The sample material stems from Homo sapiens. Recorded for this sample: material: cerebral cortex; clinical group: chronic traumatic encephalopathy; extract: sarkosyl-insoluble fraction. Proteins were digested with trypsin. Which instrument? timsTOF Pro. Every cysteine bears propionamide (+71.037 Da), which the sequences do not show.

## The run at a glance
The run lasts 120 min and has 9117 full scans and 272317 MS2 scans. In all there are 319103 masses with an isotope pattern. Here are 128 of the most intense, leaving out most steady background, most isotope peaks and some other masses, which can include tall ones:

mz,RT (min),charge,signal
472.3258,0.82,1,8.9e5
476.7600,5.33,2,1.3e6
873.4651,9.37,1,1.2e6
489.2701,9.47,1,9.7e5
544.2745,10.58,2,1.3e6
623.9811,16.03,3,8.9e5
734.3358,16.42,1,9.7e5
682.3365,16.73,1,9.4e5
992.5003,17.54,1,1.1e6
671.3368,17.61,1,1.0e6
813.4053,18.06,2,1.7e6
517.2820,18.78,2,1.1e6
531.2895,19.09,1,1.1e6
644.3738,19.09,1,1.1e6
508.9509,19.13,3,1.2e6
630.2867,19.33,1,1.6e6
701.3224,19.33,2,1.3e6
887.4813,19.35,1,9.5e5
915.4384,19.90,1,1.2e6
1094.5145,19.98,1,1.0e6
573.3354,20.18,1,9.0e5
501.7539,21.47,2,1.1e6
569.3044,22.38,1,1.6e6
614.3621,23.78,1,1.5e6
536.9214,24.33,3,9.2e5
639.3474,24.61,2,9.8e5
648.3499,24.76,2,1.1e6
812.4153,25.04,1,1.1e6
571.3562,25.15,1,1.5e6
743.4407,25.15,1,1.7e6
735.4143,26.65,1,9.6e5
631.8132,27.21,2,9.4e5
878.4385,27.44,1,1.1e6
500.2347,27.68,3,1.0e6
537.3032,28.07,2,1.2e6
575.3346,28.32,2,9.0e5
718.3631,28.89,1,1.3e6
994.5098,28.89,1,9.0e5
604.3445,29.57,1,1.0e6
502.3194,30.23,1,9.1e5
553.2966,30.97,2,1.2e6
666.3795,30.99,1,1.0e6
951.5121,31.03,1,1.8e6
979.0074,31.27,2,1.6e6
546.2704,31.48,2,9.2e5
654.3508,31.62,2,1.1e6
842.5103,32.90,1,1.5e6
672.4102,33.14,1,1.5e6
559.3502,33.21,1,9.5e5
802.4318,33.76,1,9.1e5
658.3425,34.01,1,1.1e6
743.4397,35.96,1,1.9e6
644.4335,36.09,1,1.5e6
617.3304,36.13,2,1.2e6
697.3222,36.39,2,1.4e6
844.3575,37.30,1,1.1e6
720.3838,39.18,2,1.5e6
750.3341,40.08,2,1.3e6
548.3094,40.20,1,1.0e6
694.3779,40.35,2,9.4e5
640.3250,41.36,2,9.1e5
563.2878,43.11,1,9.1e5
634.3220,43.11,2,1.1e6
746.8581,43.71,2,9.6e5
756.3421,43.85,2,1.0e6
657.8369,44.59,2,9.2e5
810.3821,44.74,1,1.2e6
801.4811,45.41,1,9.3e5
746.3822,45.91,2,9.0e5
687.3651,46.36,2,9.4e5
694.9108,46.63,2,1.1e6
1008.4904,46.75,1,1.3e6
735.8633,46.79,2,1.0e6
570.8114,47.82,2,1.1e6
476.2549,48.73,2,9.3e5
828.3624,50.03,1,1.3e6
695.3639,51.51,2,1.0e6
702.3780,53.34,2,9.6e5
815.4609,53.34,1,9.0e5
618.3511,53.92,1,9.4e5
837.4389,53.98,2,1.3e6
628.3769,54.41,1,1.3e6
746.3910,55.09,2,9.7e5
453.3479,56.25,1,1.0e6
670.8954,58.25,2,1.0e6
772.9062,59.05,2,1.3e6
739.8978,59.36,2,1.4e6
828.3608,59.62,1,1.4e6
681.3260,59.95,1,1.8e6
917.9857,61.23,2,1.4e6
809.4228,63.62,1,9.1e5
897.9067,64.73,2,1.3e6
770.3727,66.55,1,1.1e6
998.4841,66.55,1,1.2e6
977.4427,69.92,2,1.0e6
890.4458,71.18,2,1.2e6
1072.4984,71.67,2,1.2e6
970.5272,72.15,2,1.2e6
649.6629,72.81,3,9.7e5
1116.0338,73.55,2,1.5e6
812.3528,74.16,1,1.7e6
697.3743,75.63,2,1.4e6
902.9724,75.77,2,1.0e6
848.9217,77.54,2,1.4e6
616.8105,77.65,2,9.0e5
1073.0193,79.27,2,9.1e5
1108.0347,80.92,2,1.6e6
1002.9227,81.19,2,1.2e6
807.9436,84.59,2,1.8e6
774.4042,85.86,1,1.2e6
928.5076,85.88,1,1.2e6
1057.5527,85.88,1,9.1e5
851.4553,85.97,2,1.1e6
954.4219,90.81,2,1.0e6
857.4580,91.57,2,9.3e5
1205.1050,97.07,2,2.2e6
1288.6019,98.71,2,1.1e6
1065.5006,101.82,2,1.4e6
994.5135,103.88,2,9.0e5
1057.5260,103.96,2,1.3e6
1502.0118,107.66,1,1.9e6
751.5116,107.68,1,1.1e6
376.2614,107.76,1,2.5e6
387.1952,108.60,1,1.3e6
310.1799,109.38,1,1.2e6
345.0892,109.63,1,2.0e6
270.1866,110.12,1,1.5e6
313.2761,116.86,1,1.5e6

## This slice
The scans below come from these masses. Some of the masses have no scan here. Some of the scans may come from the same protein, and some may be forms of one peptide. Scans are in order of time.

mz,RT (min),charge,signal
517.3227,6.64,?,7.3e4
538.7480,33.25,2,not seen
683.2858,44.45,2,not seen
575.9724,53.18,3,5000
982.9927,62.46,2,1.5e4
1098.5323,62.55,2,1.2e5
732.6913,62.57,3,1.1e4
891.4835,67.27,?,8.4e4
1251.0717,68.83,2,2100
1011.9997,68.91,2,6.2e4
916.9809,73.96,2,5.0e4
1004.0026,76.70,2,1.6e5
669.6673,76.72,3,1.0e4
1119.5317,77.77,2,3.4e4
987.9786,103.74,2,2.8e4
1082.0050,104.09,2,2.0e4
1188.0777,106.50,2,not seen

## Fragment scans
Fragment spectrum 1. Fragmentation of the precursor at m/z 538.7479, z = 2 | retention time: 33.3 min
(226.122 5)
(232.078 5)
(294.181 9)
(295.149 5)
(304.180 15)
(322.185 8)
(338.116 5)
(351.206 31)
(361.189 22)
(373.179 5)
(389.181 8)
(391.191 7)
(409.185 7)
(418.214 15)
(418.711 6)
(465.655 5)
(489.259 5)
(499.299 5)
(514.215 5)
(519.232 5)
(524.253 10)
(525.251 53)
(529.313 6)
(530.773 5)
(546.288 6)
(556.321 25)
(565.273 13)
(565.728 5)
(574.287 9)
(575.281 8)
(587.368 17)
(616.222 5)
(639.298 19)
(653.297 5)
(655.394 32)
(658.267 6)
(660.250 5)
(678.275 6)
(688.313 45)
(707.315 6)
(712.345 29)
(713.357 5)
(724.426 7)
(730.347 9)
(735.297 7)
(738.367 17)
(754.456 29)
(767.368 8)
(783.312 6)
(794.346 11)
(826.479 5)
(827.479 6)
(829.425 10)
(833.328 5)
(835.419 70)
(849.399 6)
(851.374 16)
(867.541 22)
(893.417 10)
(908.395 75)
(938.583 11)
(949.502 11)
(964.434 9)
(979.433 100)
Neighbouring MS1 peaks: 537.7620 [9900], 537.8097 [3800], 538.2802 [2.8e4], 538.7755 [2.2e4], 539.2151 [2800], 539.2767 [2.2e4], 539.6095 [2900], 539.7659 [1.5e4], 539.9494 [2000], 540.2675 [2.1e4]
Top candidate: PAGYYCGFK [very strong, 99%]
From: Proteasome subunit alpha type-6 (PSMA6, P60900)
Fragment matches: y8 979.433; y7 908.395; y4 525.251; y5 688.313; y3 351.206; a4 361.189; y6 851.374; y2 294.181; b4 389.181; b7 783.312

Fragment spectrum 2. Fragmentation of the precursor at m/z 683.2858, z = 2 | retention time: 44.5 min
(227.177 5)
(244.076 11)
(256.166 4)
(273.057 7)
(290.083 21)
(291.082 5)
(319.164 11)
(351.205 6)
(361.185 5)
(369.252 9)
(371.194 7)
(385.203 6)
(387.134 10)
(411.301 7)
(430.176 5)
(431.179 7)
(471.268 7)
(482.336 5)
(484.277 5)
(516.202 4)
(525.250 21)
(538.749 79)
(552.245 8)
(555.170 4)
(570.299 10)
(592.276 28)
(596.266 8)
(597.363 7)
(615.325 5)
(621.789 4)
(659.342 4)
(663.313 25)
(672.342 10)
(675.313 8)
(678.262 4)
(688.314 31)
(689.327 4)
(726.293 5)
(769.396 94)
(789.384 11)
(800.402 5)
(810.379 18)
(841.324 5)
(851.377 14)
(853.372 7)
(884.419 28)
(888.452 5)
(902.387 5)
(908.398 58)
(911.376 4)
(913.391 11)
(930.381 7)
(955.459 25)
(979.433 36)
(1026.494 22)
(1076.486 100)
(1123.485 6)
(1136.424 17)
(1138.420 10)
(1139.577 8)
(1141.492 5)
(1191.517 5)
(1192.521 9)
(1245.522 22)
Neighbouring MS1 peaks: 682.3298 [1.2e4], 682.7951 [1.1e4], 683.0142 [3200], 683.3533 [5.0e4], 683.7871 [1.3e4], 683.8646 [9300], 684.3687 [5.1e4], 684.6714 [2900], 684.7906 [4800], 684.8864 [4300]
Compared with scan 1, this peptide measures about 289.08 Da heavier. Shared peaks include scan 1's y3, y4, y5, y6, y7 and y8. Moved by the same mass: scan 1's b4 to 678.262 (b6 here).
Top candidate: CDPAGYYCGFK [very strong, 99%]
From: Proteasome subunit alpha type-6 (PSMA6, P60900)
Fragment matches: y9 1076.486; y9++ 538.749; y7 908.398; y8 979.433; y5 688.314; y4 525.250; b2 290.083; y6 851.377; b3 387.134; y10++ 596.266; int(PAGYY) 552.245; y3 351.205; y10 1191.517; b7 841.324; int(PAGYYC) 726.293; b6 678.262

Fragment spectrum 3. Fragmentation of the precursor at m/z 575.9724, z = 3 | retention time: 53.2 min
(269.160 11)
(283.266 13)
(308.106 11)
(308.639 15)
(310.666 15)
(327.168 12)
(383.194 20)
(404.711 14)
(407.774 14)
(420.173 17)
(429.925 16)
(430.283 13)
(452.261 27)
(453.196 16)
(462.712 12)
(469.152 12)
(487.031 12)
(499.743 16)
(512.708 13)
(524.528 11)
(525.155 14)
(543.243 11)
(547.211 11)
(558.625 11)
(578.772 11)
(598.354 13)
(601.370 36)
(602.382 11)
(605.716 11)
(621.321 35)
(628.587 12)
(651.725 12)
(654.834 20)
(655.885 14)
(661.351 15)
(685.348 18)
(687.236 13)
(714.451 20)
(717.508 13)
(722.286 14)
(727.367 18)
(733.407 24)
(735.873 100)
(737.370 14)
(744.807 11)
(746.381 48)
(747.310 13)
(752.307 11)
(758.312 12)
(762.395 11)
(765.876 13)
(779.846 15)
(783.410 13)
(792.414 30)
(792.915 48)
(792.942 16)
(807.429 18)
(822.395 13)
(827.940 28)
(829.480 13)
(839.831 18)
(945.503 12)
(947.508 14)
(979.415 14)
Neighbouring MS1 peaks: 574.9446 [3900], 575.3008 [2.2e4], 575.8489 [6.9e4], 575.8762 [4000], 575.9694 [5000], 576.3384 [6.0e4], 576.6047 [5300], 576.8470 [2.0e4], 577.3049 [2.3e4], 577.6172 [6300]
Top candidate: AAITQHCTDLGNLLGK [very strong, 99%]
From: Phospholipid-transporting ATPase IB (ATP8A2, Q9NTI2)
Fragment matches: y13++ 735.873; y14++ isotope 792.915; y6 601.370; y11++ 621.321; y14++ 792.414; y15++ 827.940; y7 714.451; y12++ 685.348; y13-NH3++ 727.367; y8 829.480; y14-H2O++ 783.410

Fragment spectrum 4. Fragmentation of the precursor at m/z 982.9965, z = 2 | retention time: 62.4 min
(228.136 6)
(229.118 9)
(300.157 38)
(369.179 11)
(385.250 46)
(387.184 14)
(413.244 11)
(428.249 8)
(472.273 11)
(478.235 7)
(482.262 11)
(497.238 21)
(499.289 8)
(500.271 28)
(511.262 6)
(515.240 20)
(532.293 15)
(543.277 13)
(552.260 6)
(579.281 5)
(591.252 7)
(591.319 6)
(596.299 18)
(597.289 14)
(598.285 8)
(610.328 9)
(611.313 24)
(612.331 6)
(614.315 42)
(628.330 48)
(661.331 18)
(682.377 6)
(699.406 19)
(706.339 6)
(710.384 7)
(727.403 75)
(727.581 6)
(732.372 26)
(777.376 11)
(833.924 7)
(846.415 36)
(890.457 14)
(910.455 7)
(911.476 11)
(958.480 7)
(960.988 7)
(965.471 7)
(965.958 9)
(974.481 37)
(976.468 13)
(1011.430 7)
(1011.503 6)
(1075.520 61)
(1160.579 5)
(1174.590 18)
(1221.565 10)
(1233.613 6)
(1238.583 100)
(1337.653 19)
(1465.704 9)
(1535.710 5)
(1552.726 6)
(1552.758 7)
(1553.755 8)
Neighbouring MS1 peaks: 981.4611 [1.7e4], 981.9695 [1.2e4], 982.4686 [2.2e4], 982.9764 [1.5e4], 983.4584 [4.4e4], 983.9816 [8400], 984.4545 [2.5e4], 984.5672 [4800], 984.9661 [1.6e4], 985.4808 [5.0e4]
Top candidate: IADISQVYTQNAEM[Oxidation]RPL [strong, 95%]
From: Proteasome subunit alpha type-6 (PSMA6, P60900)
Fragment matches: y10 1238.583; b7 727.403; y9 1075.520; b6 628.330; y3 385.250; b3 300.157; y8 974.481; y7 846.415; b5 500.271; y6 732.372; b6-NH3 611.313; y11 1337.653; a7 699.406; y5 661.331; y10-CH4SO 1174.590; y4 532.293; b8 890.457; b5-H2O 482.262; b4 413.244; y10-NH3 1221.565; b6-H2O 610.328; int(DI) 229.118; y12 1465.704; int(ISQV) 428.249; y13 isotope 1553.755; b7-NH3 710.384; y13 1552.758; b11 1233.613; int(QV) 228.136; y13-NH3 1535.710

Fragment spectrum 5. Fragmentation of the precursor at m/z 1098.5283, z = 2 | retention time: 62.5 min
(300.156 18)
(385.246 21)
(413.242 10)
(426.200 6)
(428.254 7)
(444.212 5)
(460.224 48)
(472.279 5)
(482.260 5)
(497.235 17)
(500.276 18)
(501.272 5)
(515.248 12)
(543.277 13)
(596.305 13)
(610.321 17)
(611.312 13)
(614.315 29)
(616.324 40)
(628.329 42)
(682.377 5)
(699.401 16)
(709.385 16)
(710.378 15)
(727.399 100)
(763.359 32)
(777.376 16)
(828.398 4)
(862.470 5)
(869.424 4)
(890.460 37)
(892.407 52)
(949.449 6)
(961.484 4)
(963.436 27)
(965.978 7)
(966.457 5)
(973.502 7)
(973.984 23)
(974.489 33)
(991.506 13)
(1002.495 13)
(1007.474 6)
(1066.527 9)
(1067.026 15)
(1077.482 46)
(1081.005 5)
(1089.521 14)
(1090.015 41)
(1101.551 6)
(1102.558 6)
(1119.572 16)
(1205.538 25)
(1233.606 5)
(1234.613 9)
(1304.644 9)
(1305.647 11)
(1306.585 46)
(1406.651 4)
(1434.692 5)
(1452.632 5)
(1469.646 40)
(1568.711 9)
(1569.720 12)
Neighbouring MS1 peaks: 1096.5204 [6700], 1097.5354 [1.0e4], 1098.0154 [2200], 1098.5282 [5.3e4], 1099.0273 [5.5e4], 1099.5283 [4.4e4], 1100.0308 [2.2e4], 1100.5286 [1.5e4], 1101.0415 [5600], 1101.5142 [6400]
Against scan 4, the neutral mass is about 231.06 Da heavier. The peaks in common include scan 4's b3, b4, b5, b6, b7, b8 and b11. Moved by the same mass: scan 4's y3 to 616.324 (y5 here), y4 to 763.359 (y6 here), y5 to 892.407 (y7 here), y6 to 963.436 (y8 here), y7 to 1077.482 (y9 here).
Top candidate: IADISQVYTQNAEM[Oxidation]RPLGC [strong, 95%]
From: Proteasome subunit alpha type-6 (PSMA6, P60900)
Fragment matches: b7 727.399; y7 892.407; y4 460.224; y11 1306.585; y9 1077.482; b6 628.329; parent-NH3++ 1090.015; y5 616.324; y12 1469.646; b8 890.460; b9-NH3 974.489; y6 763.359; y8 963.436; y10 1205.538; b17++ 973.984; a4 385.246; b5 500.276; b3 300.156; b6-H2O 610.321; b7-H2O 709.385; b10 1119.572; a7 699.401; parent-CH4SO++ isotope 1067.026; b7-NH3 710.378; parent-H2O++ 1089.521; b9 991.506; b18++ 1002.495; y13 isotope 1569.720; b12 isotope 1305.647; b4 413.242; parent-CH4SO++ 1066.527; y13 1568.711; b12 1304.644; b9-H2O 973.502; b10-H2O isotope 1102.558; b10-H2O 1101.551; a8 862.470; b5-H2O 482.260; b11 1233.606; a5 472.279; y12-NH3 1452.632; y7-CH4SO 828.398

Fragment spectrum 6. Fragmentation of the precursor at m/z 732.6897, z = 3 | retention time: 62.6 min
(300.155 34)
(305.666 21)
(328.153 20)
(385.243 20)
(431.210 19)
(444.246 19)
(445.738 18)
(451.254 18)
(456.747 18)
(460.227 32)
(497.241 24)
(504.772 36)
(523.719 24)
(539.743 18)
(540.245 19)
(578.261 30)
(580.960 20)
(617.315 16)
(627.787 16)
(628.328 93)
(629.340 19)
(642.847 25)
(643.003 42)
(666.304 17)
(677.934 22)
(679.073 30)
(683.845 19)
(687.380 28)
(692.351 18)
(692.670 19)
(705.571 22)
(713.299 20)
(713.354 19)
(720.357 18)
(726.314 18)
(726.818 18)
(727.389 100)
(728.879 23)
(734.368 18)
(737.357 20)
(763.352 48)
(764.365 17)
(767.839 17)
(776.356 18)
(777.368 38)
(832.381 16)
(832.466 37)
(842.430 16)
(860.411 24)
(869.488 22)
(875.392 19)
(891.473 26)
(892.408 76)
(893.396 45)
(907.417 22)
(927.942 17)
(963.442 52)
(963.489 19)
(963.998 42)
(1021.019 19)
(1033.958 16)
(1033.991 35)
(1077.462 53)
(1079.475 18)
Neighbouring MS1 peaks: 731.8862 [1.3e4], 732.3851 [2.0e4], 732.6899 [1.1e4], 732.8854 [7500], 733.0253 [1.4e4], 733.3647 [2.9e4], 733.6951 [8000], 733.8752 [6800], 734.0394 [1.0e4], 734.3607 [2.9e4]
Same neutral mass as scan 5, in a different charge state and at about the same time. The peaks in common include scan 5's b3, b6, b7, y4, y6, y7, y8 and y9.
Top candidate: IADISQVYTQNAEM[Oxidation]RPLGC [moderate, 80%]; alternatively IADISQVYTQNAEMRP[Oxidation]LGC [very weak, 5%]
Same sequence; the site is what is uncertain.
From: Proteasome subunit alpha type-6 (PSMA6, P60900)
Fragment matches (best match): b7 727.389; b6 628.328; y7 892.408; y9 1077.462; y8 963.442; y6 763.352; b3 300.155; y4 460.227; b15-NH3++ 860.411; y7-NH3 875.392; y12-NH3++ 726.818; y12-H2O++ 726.314; y13-NH3++ 776.356

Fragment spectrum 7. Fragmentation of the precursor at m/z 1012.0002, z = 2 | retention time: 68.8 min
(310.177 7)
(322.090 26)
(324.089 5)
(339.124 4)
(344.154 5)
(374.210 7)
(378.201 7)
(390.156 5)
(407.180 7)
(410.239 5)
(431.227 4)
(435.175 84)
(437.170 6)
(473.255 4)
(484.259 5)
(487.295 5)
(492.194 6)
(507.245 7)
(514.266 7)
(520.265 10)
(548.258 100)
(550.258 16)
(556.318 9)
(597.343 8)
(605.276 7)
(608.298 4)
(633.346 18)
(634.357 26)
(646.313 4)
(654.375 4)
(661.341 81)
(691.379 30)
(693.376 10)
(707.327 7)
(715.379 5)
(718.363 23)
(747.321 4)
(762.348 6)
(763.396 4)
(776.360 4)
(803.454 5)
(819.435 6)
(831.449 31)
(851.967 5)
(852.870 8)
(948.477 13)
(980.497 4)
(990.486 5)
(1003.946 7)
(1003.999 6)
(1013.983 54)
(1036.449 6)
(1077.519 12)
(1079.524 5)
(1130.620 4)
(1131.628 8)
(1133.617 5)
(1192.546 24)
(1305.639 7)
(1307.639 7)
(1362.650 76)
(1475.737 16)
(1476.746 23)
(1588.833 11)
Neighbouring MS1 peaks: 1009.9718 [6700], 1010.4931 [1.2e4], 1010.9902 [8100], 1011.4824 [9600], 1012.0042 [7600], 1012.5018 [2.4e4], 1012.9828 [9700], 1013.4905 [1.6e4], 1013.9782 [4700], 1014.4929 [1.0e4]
Top candidate: CM[Oxidation]ILIGIDEEQGPQVYK [very strong, 99%]
From: Proteasome subunit alpha type-6 (PSMA6, P60900)
Fragment matches: b4 548.258; b3 435.175; b5 661.341; y12 1362.650; b7 831.449; y6 691.379; y5 634.357; b2 322.090; y10 1192.546; b6 718.363; y13 isotope 1476.746; a5 633.346; y13 1475.737; y8 948.477; y9 1077.519; y14 1588.833; a4 520.265; b5-CH4SO 597.343; y11 1305.639; int(M[Oxidation]IL) 374.210; a3 407.180; y2 310.177; y7 819.435; a7 803.454; b4-CH4SO 484.259; int(M[Oxidation]ILI) 487.295

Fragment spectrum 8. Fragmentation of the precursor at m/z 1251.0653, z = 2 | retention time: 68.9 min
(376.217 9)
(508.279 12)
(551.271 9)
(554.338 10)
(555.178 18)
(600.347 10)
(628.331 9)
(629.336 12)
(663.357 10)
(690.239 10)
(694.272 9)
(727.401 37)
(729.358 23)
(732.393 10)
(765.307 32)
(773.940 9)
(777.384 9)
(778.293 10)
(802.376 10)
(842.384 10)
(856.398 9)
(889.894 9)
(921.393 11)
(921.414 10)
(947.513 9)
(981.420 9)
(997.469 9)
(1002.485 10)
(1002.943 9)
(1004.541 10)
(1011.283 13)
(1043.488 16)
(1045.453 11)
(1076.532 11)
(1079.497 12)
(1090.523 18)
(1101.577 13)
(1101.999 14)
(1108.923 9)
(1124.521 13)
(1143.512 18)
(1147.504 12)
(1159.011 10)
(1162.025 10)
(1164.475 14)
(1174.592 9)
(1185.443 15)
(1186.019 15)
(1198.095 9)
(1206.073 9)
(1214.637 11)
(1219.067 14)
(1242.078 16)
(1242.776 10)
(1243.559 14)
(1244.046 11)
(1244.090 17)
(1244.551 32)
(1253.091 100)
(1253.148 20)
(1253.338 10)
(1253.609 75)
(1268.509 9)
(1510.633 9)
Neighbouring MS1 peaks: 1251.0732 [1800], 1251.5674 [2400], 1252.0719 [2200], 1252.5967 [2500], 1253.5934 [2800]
Against scan 5, this peptide measures about 305.07 Da heavier. The peaks in common include scan 5's b6 and b7. Shifted by that mass: scan 5's y4 to 765.307 (y6 here), y5 to 921.414 (y7 here), y10 to 1510.633 (y12 here).
Top candidate: IADISQVYTQNAEM[Oxidation]RPLGCCM [strong, 90%]
From: Proteasome subunit alpha type-6 (PSMA6, P60900)
Fragment matches: b7 727.401; y6 765.307; y4 555.178; y20-NH3++ 1186.019; parent-CH4SO++ 1219.067; y7 921.414; y19++ 1159.011; b6 628.331; y12 1510.633

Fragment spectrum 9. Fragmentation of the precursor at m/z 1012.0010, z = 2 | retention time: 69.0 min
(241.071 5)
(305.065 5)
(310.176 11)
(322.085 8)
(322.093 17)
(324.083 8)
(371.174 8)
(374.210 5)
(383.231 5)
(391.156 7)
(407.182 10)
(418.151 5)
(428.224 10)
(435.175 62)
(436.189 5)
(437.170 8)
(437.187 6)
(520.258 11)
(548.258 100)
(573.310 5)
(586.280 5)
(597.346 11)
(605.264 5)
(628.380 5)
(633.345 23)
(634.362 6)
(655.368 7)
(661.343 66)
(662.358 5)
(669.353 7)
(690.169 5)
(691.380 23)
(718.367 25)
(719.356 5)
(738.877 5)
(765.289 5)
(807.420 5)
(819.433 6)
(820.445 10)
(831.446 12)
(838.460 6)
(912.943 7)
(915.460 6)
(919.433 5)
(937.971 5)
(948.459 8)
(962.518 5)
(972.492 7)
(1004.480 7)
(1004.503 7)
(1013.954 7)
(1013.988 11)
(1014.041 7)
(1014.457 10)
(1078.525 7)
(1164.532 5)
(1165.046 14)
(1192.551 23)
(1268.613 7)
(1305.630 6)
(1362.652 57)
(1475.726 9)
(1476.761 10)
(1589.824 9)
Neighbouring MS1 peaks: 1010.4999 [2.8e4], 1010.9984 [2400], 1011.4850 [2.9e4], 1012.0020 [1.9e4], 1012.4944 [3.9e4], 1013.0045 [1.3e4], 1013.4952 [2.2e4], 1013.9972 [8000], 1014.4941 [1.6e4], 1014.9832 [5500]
The same precursor as scan 7 and at about the same time. Shared peaks include that scan's y2, y5, y6, y7, y10, y11, y12 and y13.
Top candidate: CM[Oxidation]ILIGIDEEQGPQVYK [very strong, 99%]
From: Proteasome subunit alpha type-6 (PSMA6, P60900)
Fragment matches: b4 548.258; b5 661.343; b3 435.175; y12 1362.652; b6 718.367; y10 1192.551; y6 691.380; a5 633.345; b2 322.093; b7 831.446; b5-CH4SO 597.346; y2 310.176; a3 407.182; y13 1475.726; b3-CH4SO 371.174; b11-CH4SO 1268.613; y5 634.362; y7 819.433; y11 1305.630; int(M[Oxidation]IL) 374.210

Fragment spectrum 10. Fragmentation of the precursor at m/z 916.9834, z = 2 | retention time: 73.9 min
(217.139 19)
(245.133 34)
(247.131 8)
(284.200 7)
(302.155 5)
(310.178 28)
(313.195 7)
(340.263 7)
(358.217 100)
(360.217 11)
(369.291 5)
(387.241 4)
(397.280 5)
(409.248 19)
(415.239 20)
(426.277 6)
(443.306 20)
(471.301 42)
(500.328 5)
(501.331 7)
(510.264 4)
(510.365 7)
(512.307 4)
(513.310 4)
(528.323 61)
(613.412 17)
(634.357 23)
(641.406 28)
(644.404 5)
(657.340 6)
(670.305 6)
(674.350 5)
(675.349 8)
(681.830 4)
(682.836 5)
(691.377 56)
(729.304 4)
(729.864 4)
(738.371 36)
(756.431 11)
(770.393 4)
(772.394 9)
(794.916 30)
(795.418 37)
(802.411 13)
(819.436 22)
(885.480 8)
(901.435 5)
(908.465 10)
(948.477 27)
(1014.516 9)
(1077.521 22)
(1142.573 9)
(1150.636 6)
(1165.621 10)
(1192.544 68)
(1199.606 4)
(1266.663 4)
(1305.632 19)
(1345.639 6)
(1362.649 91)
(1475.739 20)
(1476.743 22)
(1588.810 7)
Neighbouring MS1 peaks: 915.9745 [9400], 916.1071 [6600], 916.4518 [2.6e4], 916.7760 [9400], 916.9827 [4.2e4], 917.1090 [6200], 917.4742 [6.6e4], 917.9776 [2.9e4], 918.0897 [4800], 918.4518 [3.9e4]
Compared with scan 7, this peptide measures about 190.03 Da lighter. Recurring here: scan 7's y7, y8, y9, y10, y11, y12, y13 and y14. Shifted by that mass: scan 7's b4 to 358.217 (b3 here), b5 to 471.301 (b4 here), b6 to 528.323 (b5 here), b7 to 641.406 (b6 here).
Top candidate: MILIGIDEEQGPQVYK [very strong, 99%]
From: Proteasome subunit alpha type-6 (PSMA6, P60900)
Fragment matches: b3 358.217; y12 1362.649; y10 1192.544; b5 528.323; y6 691.377; b4 471.301; y14++ isotope 795.418; y13++ 738.371; b2 245.133; y14++ 794.916; b6 641.406; y2 310.178; y8 948.477; y5 634.357; y13 isotope 1476.743; y9 1077.521; y7 819.436; y13 1475.739; a4 443.306; y11 1305.632; y3 409.248; a2 217.139; a6 613.412; y7-NH3 802.411; b7 756.431; parent-NH3++ 908.465; b10 1142.573; b9 1014.516; b8 885.480; y14 1588.810; y12-NH3 1345.639; y6-NH3 674.350; int(ILIG) 397.280; a5 500.328; y12++ 681.830; y13-NH3++ 729.864; b11 1199.606

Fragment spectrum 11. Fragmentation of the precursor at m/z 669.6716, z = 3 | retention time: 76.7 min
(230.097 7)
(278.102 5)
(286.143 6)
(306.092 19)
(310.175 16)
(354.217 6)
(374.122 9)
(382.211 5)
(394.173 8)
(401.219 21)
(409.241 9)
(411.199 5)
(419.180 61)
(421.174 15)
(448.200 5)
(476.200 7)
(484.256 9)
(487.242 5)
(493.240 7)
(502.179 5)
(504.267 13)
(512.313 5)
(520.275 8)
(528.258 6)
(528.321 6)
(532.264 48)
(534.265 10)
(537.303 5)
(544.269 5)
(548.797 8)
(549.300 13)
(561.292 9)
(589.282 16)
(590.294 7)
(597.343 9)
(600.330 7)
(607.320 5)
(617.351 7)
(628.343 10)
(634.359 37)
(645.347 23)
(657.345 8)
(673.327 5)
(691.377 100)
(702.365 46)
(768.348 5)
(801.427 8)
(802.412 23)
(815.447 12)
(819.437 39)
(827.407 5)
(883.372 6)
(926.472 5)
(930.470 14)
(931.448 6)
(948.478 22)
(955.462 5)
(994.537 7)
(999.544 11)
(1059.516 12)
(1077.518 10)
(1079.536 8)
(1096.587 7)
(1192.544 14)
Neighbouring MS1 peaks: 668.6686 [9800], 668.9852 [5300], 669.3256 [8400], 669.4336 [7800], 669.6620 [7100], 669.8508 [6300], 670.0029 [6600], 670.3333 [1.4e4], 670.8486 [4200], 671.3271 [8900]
Against scan 7, this peptide measures about 15.99 Da lighter. The peaks in common include that scan's y2, y5, y6, y7, y8, y9 and y10. Moved by the same mass: that scan's b2 to 306.092, b3 to 419.180, b4 to 532.264, b5 to 645.347, b6 to 702.365.
Top candidate: CMILIGIDEEQGPQVYK [very strong, 99%]
From: Proteasome subunit alpha type-6 (PSMA6, P60900)
Fragment matches: y6 691.377; b3 419.180; b4 532.264; b6 702.365; y7 819.437; y5 634.359; y7-NH3 802.412; b5 645.347; y8 948.478; b2 306.092; y2 310.175; b8 930.470; y10 1192.544; a4 504.267; b9 1059.516; b7 815.447; y9 1077.518; y3 409.241; y4-NH3 520.275; a5 617.351; y8-NH3 931.448; a2 278.102; y4 537.303; int(QGPQ) 411.199; int(DEEQ) 502.179; y12-NH3++ 673.327

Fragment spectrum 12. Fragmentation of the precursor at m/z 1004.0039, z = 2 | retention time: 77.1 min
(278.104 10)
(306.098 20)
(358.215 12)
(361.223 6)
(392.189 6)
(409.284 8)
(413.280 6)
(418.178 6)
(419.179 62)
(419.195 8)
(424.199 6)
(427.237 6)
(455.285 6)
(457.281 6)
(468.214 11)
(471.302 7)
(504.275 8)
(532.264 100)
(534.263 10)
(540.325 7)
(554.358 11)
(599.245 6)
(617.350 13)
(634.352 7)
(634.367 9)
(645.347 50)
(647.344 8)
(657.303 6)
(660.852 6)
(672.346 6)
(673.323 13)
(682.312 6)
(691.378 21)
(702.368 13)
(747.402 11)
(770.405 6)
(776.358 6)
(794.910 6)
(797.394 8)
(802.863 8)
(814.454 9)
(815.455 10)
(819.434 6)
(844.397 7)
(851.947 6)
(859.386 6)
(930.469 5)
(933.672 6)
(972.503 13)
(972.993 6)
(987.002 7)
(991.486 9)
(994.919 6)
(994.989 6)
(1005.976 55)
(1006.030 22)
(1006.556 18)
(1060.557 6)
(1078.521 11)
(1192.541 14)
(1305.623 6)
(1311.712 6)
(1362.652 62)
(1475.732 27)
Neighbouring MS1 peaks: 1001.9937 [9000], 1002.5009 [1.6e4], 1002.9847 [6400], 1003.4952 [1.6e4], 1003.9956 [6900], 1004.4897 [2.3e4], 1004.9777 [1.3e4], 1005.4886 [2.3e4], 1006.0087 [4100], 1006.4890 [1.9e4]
The same neutral mass as scan 11, in a different charge state and at about the same time. Recurring here: that scan's b5, b6, b7, b8, y5, y6, y7 and y10.
Top candidate: CMILIGIDEEQGPQVYK [very strong, 99%]
From: Proteasome subunit alpha type-6 (PSMA6, P60900)
Fragment matches: b4 532.264; b3 419.179; y12 1362.652; b5 645.347; y13 1475.732; y6 691.378; b2 306.098; y10 1192.541; a5 617.350; b6 702.368; y12-NH3++ 673.323; int(MIL) 358.215; b7 815.455; a2 278.104; y5 634.352; int(MILI) 471.302; y7 819.434; y11 1305.623; y14++ 794.910; parent-H2O++ 994.989; b8 930.469

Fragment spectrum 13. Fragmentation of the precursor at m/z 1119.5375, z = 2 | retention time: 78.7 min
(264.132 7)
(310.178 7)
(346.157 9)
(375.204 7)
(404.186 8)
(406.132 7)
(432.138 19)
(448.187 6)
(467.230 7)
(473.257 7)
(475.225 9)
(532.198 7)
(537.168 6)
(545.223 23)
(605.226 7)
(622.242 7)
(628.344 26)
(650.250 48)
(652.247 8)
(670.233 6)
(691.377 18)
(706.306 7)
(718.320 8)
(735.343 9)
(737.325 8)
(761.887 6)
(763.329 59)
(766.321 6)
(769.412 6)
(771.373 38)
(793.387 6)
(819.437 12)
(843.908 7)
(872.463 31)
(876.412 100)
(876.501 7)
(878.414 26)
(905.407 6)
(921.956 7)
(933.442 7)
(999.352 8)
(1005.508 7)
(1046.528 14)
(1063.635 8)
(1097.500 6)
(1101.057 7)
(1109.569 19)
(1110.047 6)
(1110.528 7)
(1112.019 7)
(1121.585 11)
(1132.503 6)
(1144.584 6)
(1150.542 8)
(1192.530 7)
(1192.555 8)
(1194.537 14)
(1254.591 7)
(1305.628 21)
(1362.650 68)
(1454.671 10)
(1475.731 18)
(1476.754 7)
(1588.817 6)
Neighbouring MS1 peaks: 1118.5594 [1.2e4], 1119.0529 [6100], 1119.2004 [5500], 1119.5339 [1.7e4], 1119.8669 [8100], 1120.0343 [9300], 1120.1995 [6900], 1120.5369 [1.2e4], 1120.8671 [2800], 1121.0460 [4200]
Against scan 12, this peptide measures about 231.07 Da heavier. The peaks in common include scan 12's y6, y7, y10, y11, y12 and y13. Moved by the same mass: scan 12's b2 to 537.168 (b4 here), b3 to 650.250 (b5 here), b4 to 763.329 (b6 here), b5 to 876.412 (b7 here), b6 to 933.442 (b8 here).
Top candidate: GCCMILIGIDEEQGPQVYK [very strong, 99%]
From: Proteasome subunit alpha type-6 (PSMA6, P60900)
Fragment matches: b7 876.412; y12 1362.650; b6 763.329; b5 650.250; y11 1305.628; y13 1475.731; y6 691.377; b9 1046.528; y7 819.437; y10 1192.555; b8 933.442; y2 310.178; parent-H2O++ 1110.528; b4 537.168; y14 1588.817

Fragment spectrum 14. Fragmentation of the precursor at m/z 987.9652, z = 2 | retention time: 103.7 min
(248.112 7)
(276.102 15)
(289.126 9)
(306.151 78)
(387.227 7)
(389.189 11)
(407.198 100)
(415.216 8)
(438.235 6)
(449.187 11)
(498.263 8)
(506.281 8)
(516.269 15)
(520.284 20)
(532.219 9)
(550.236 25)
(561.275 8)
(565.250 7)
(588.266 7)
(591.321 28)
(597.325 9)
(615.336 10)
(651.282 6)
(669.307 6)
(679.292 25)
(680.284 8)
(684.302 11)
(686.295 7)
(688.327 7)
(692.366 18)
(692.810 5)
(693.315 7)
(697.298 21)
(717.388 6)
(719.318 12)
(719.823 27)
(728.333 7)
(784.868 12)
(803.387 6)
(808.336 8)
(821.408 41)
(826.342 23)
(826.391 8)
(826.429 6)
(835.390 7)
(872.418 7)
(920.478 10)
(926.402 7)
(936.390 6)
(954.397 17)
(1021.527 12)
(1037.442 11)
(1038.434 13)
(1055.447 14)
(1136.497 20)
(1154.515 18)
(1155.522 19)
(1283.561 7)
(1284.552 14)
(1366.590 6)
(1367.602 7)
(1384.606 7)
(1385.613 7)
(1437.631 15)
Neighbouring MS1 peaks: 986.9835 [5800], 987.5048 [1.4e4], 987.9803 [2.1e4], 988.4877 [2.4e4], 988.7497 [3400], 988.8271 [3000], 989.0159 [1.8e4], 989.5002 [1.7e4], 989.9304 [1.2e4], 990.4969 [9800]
Top candidate: FDWTFEQTVETAITCL [very strong, 99%]
From: Proteasome subunit alpha type-6 (PSMA6, P60900)
Fragment matches: y3 407.198; y2 306.151; y7 821.408; y5 591.321; b5-H2O 679.292; b4 550.236; b6 826.342; b5 697.298; y4 520.284; b9-H2O 1136.497; b9 isotope 1155.522; b9 1154.515; y6 692.366; b7 954.397; b12-H2O 1437.631; int(TC) 276.102; b8 1055.447; b8-NH3 1038.434; y9 1021.527; b3 449.187; b8-H2O 1037.442; y3-H2O 389.189; y8 920.478; b4-H2O 532.219; b6-H2O 808.336; a7 926.402; b10 1283.561; b11 isotope 1385.613; int(TAIT) 387.227; b11-NH3 1367.602; b11 1384.606; y7-H2O 803.387; a5 669.307; b7-H2O 936.390; b11-H2O 1366.590

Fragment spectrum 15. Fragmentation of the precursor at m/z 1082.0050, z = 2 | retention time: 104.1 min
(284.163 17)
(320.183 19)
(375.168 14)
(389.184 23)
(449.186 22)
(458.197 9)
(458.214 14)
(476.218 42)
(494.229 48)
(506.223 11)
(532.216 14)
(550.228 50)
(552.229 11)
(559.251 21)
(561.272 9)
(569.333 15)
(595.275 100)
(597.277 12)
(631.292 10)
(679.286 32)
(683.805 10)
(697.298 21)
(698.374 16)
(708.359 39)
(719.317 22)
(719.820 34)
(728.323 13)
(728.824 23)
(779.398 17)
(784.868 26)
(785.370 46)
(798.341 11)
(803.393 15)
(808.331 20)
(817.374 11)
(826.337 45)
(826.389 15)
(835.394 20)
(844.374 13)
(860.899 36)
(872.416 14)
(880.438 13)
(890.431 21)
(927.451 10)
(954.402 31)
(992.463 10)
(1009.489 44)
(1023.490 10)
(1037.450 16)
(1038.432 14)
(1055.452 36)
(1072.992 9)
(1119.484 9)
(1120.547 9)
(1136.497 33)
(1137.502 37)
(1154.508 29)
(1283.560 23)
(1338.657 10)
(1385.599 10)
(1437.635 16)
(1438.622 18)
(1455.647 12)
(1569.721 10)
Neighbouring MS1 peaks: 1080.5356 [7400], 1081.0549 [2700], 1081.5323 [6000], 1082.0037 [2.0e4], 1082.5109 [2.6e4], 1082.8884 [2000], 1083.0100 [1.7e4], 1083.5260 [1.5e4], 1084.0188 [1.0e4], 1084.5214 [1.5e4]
Relative to scan 14, the neutral mass is about 188.08 Da heavier. Recurring here: scan 14's b3, b4, b5, b6, b7, b8, b9 and b10. Shifted by that mass: scan 14's y2 to 494.229 (y4 here), y3 to 595.275 (y5 here), y4 to 708.359 (y6 here), y5 to 779.398 (y7 here), y6 to 880.438 (y8 here).
Top candidate: FDWTFEQTVETAITCLST [very strong, 99%]
From: Proteasome subunit alpha type-6 (PSMA6, P60900)
Fragment matches: y5 595.275; b4 550.228; y4 494.229; b6 826.337; y9 1009.489; y4-H2O 476.218; y6 708.359; b9-NH3 1137.502; b8 1055.452; b9-H2O 1136.497; b5-H2O 679.286; b7 954.402; b9 1154.508; int(ITC) 389.184; b10 1283.560; b3 449.186; b5 697.298; b6-H2O 808.331; y3 320.183; b12-NH3 1438.622; y7 779.398; b8-H2O 1037.450; b12-H2O 1437.635; b4-H2O 532.216; int(CLS) 375.168; b8-NH3 1038.432; y8 880.438; b12 1455.647; int(TFEQ) 506.223; parent-H2O++ 1072.992

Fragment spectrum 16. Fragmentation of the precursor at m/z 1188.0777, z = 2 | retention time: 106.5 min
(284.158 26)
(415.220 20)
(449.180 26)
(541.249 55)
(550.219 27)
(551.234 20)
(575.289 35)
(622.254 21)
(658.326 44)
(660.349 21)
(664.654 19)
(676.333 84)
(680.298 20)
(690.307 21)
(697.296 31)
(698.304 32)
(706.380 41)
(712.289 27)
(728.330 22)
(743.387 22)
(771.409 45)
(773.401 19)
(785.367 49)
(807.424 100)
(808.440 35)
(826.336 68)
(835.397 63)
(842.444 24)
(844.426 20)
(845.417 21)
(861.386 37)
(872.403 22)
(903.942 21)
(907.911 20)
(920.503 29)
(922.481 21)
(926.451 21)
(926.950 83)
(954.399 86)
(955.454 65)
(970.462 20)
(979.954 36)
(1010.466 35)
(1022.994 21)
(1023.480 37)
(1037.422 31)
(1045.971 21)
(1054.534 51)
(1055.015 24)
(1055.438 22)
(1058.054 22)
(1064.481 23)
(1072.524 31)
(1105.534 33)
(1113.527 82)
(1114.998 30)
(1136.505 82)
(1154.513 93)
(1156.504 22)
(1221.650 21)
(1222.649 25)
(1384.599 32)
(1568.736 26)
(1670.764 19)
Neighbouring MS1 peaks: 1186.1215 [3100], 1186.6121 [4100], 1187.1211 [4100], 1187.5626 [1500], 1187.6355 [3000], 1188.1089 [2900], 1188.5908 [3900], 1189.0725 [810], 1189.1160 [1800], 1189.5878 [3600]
Compared with scan 15, the neutral mass is about 212.15 Da heavier. Recurring here: scan 15's b3, b4, b5, b6, b7, b8 and b9. Moved by the same mass: scan 15's y4 to 706.380 (y6 here), y5 to 807.424 (y7 here), y6 to 920.503 (y8 here), y9 to 1221.650 (y11 here).
Top candidate: FDWTFEQTVETAITCLSTVL [very strong, 99%]
From: Proteasome subunit alpha type-6 (PSMA6, P60900)
Fragment matches: y7 807.424; b9 1154.513; b7 954.399; b9-H2O 1136.505; b6 826.336; y6 706.380; b11 1384.599; b5 697.296; b8-H2O 1037.422; y8 920.503; b4 550.219; b3 449.180; b13 1568.736; y11 isotope 1222.649; b8 1055.438; y11 1221.650; int(ETAI) 415.220

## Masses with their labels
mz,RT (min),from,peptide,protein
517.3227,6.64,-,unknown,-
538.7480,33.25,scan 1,PAGYYCGFK,PSMA6
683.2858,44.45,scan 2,CDPAGYYCGFK,PSMA6
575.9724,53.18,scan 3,AAITQHCTDLGNLLGK,ATP8A2
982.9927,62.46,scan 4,IADISQVYTQNAEM[Oxidation]RPL,PSMA6
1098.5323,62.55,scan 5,IADISQVYTQNAEM[Oxidation]RPLGC,PSMA6
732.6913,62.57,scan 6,IADISQVYTQNAEM[Oxidation]RPLGC (site uncertain),PSMA6
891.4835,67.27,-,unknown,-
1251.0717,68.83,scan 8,IADISQVYTQNAEM[Oxidation]RPLGCCM,PSMA6
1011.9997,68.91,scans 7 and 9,CM[Oxidation]ILIGIDEEQGPQVYK,PSMA6
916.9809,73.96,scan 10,MILIGIDEEQGPQVYK,PSMA6
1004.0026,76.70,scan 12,CMILIGIDEEQGPQVYK,PSMA6
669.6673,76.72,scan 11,CMILIGIDEEQGPQVYK,PSMA6
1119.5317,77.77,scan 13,GCCMILIGIDEEQGPQVYK,PSMA6
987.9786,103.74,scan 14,FDWTFEQTVETAITCL,PSMA6
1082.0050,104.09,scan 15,FDWTFEQTVETAITCLST,PSMA6
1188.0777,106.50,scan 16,FDWTFEQTVETAITCLSTVL,PSMA6

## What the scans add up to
- Scans 1, 2, 4, 5, 6, 7, 8, 9, 10, 11, 12, 13, 14, 15 and 16: 11 peptides of Proteasome subunit alpha type-6 (PSMA6, P60900). These scans cover residues 118-164 and 187-206 of its 246 residues.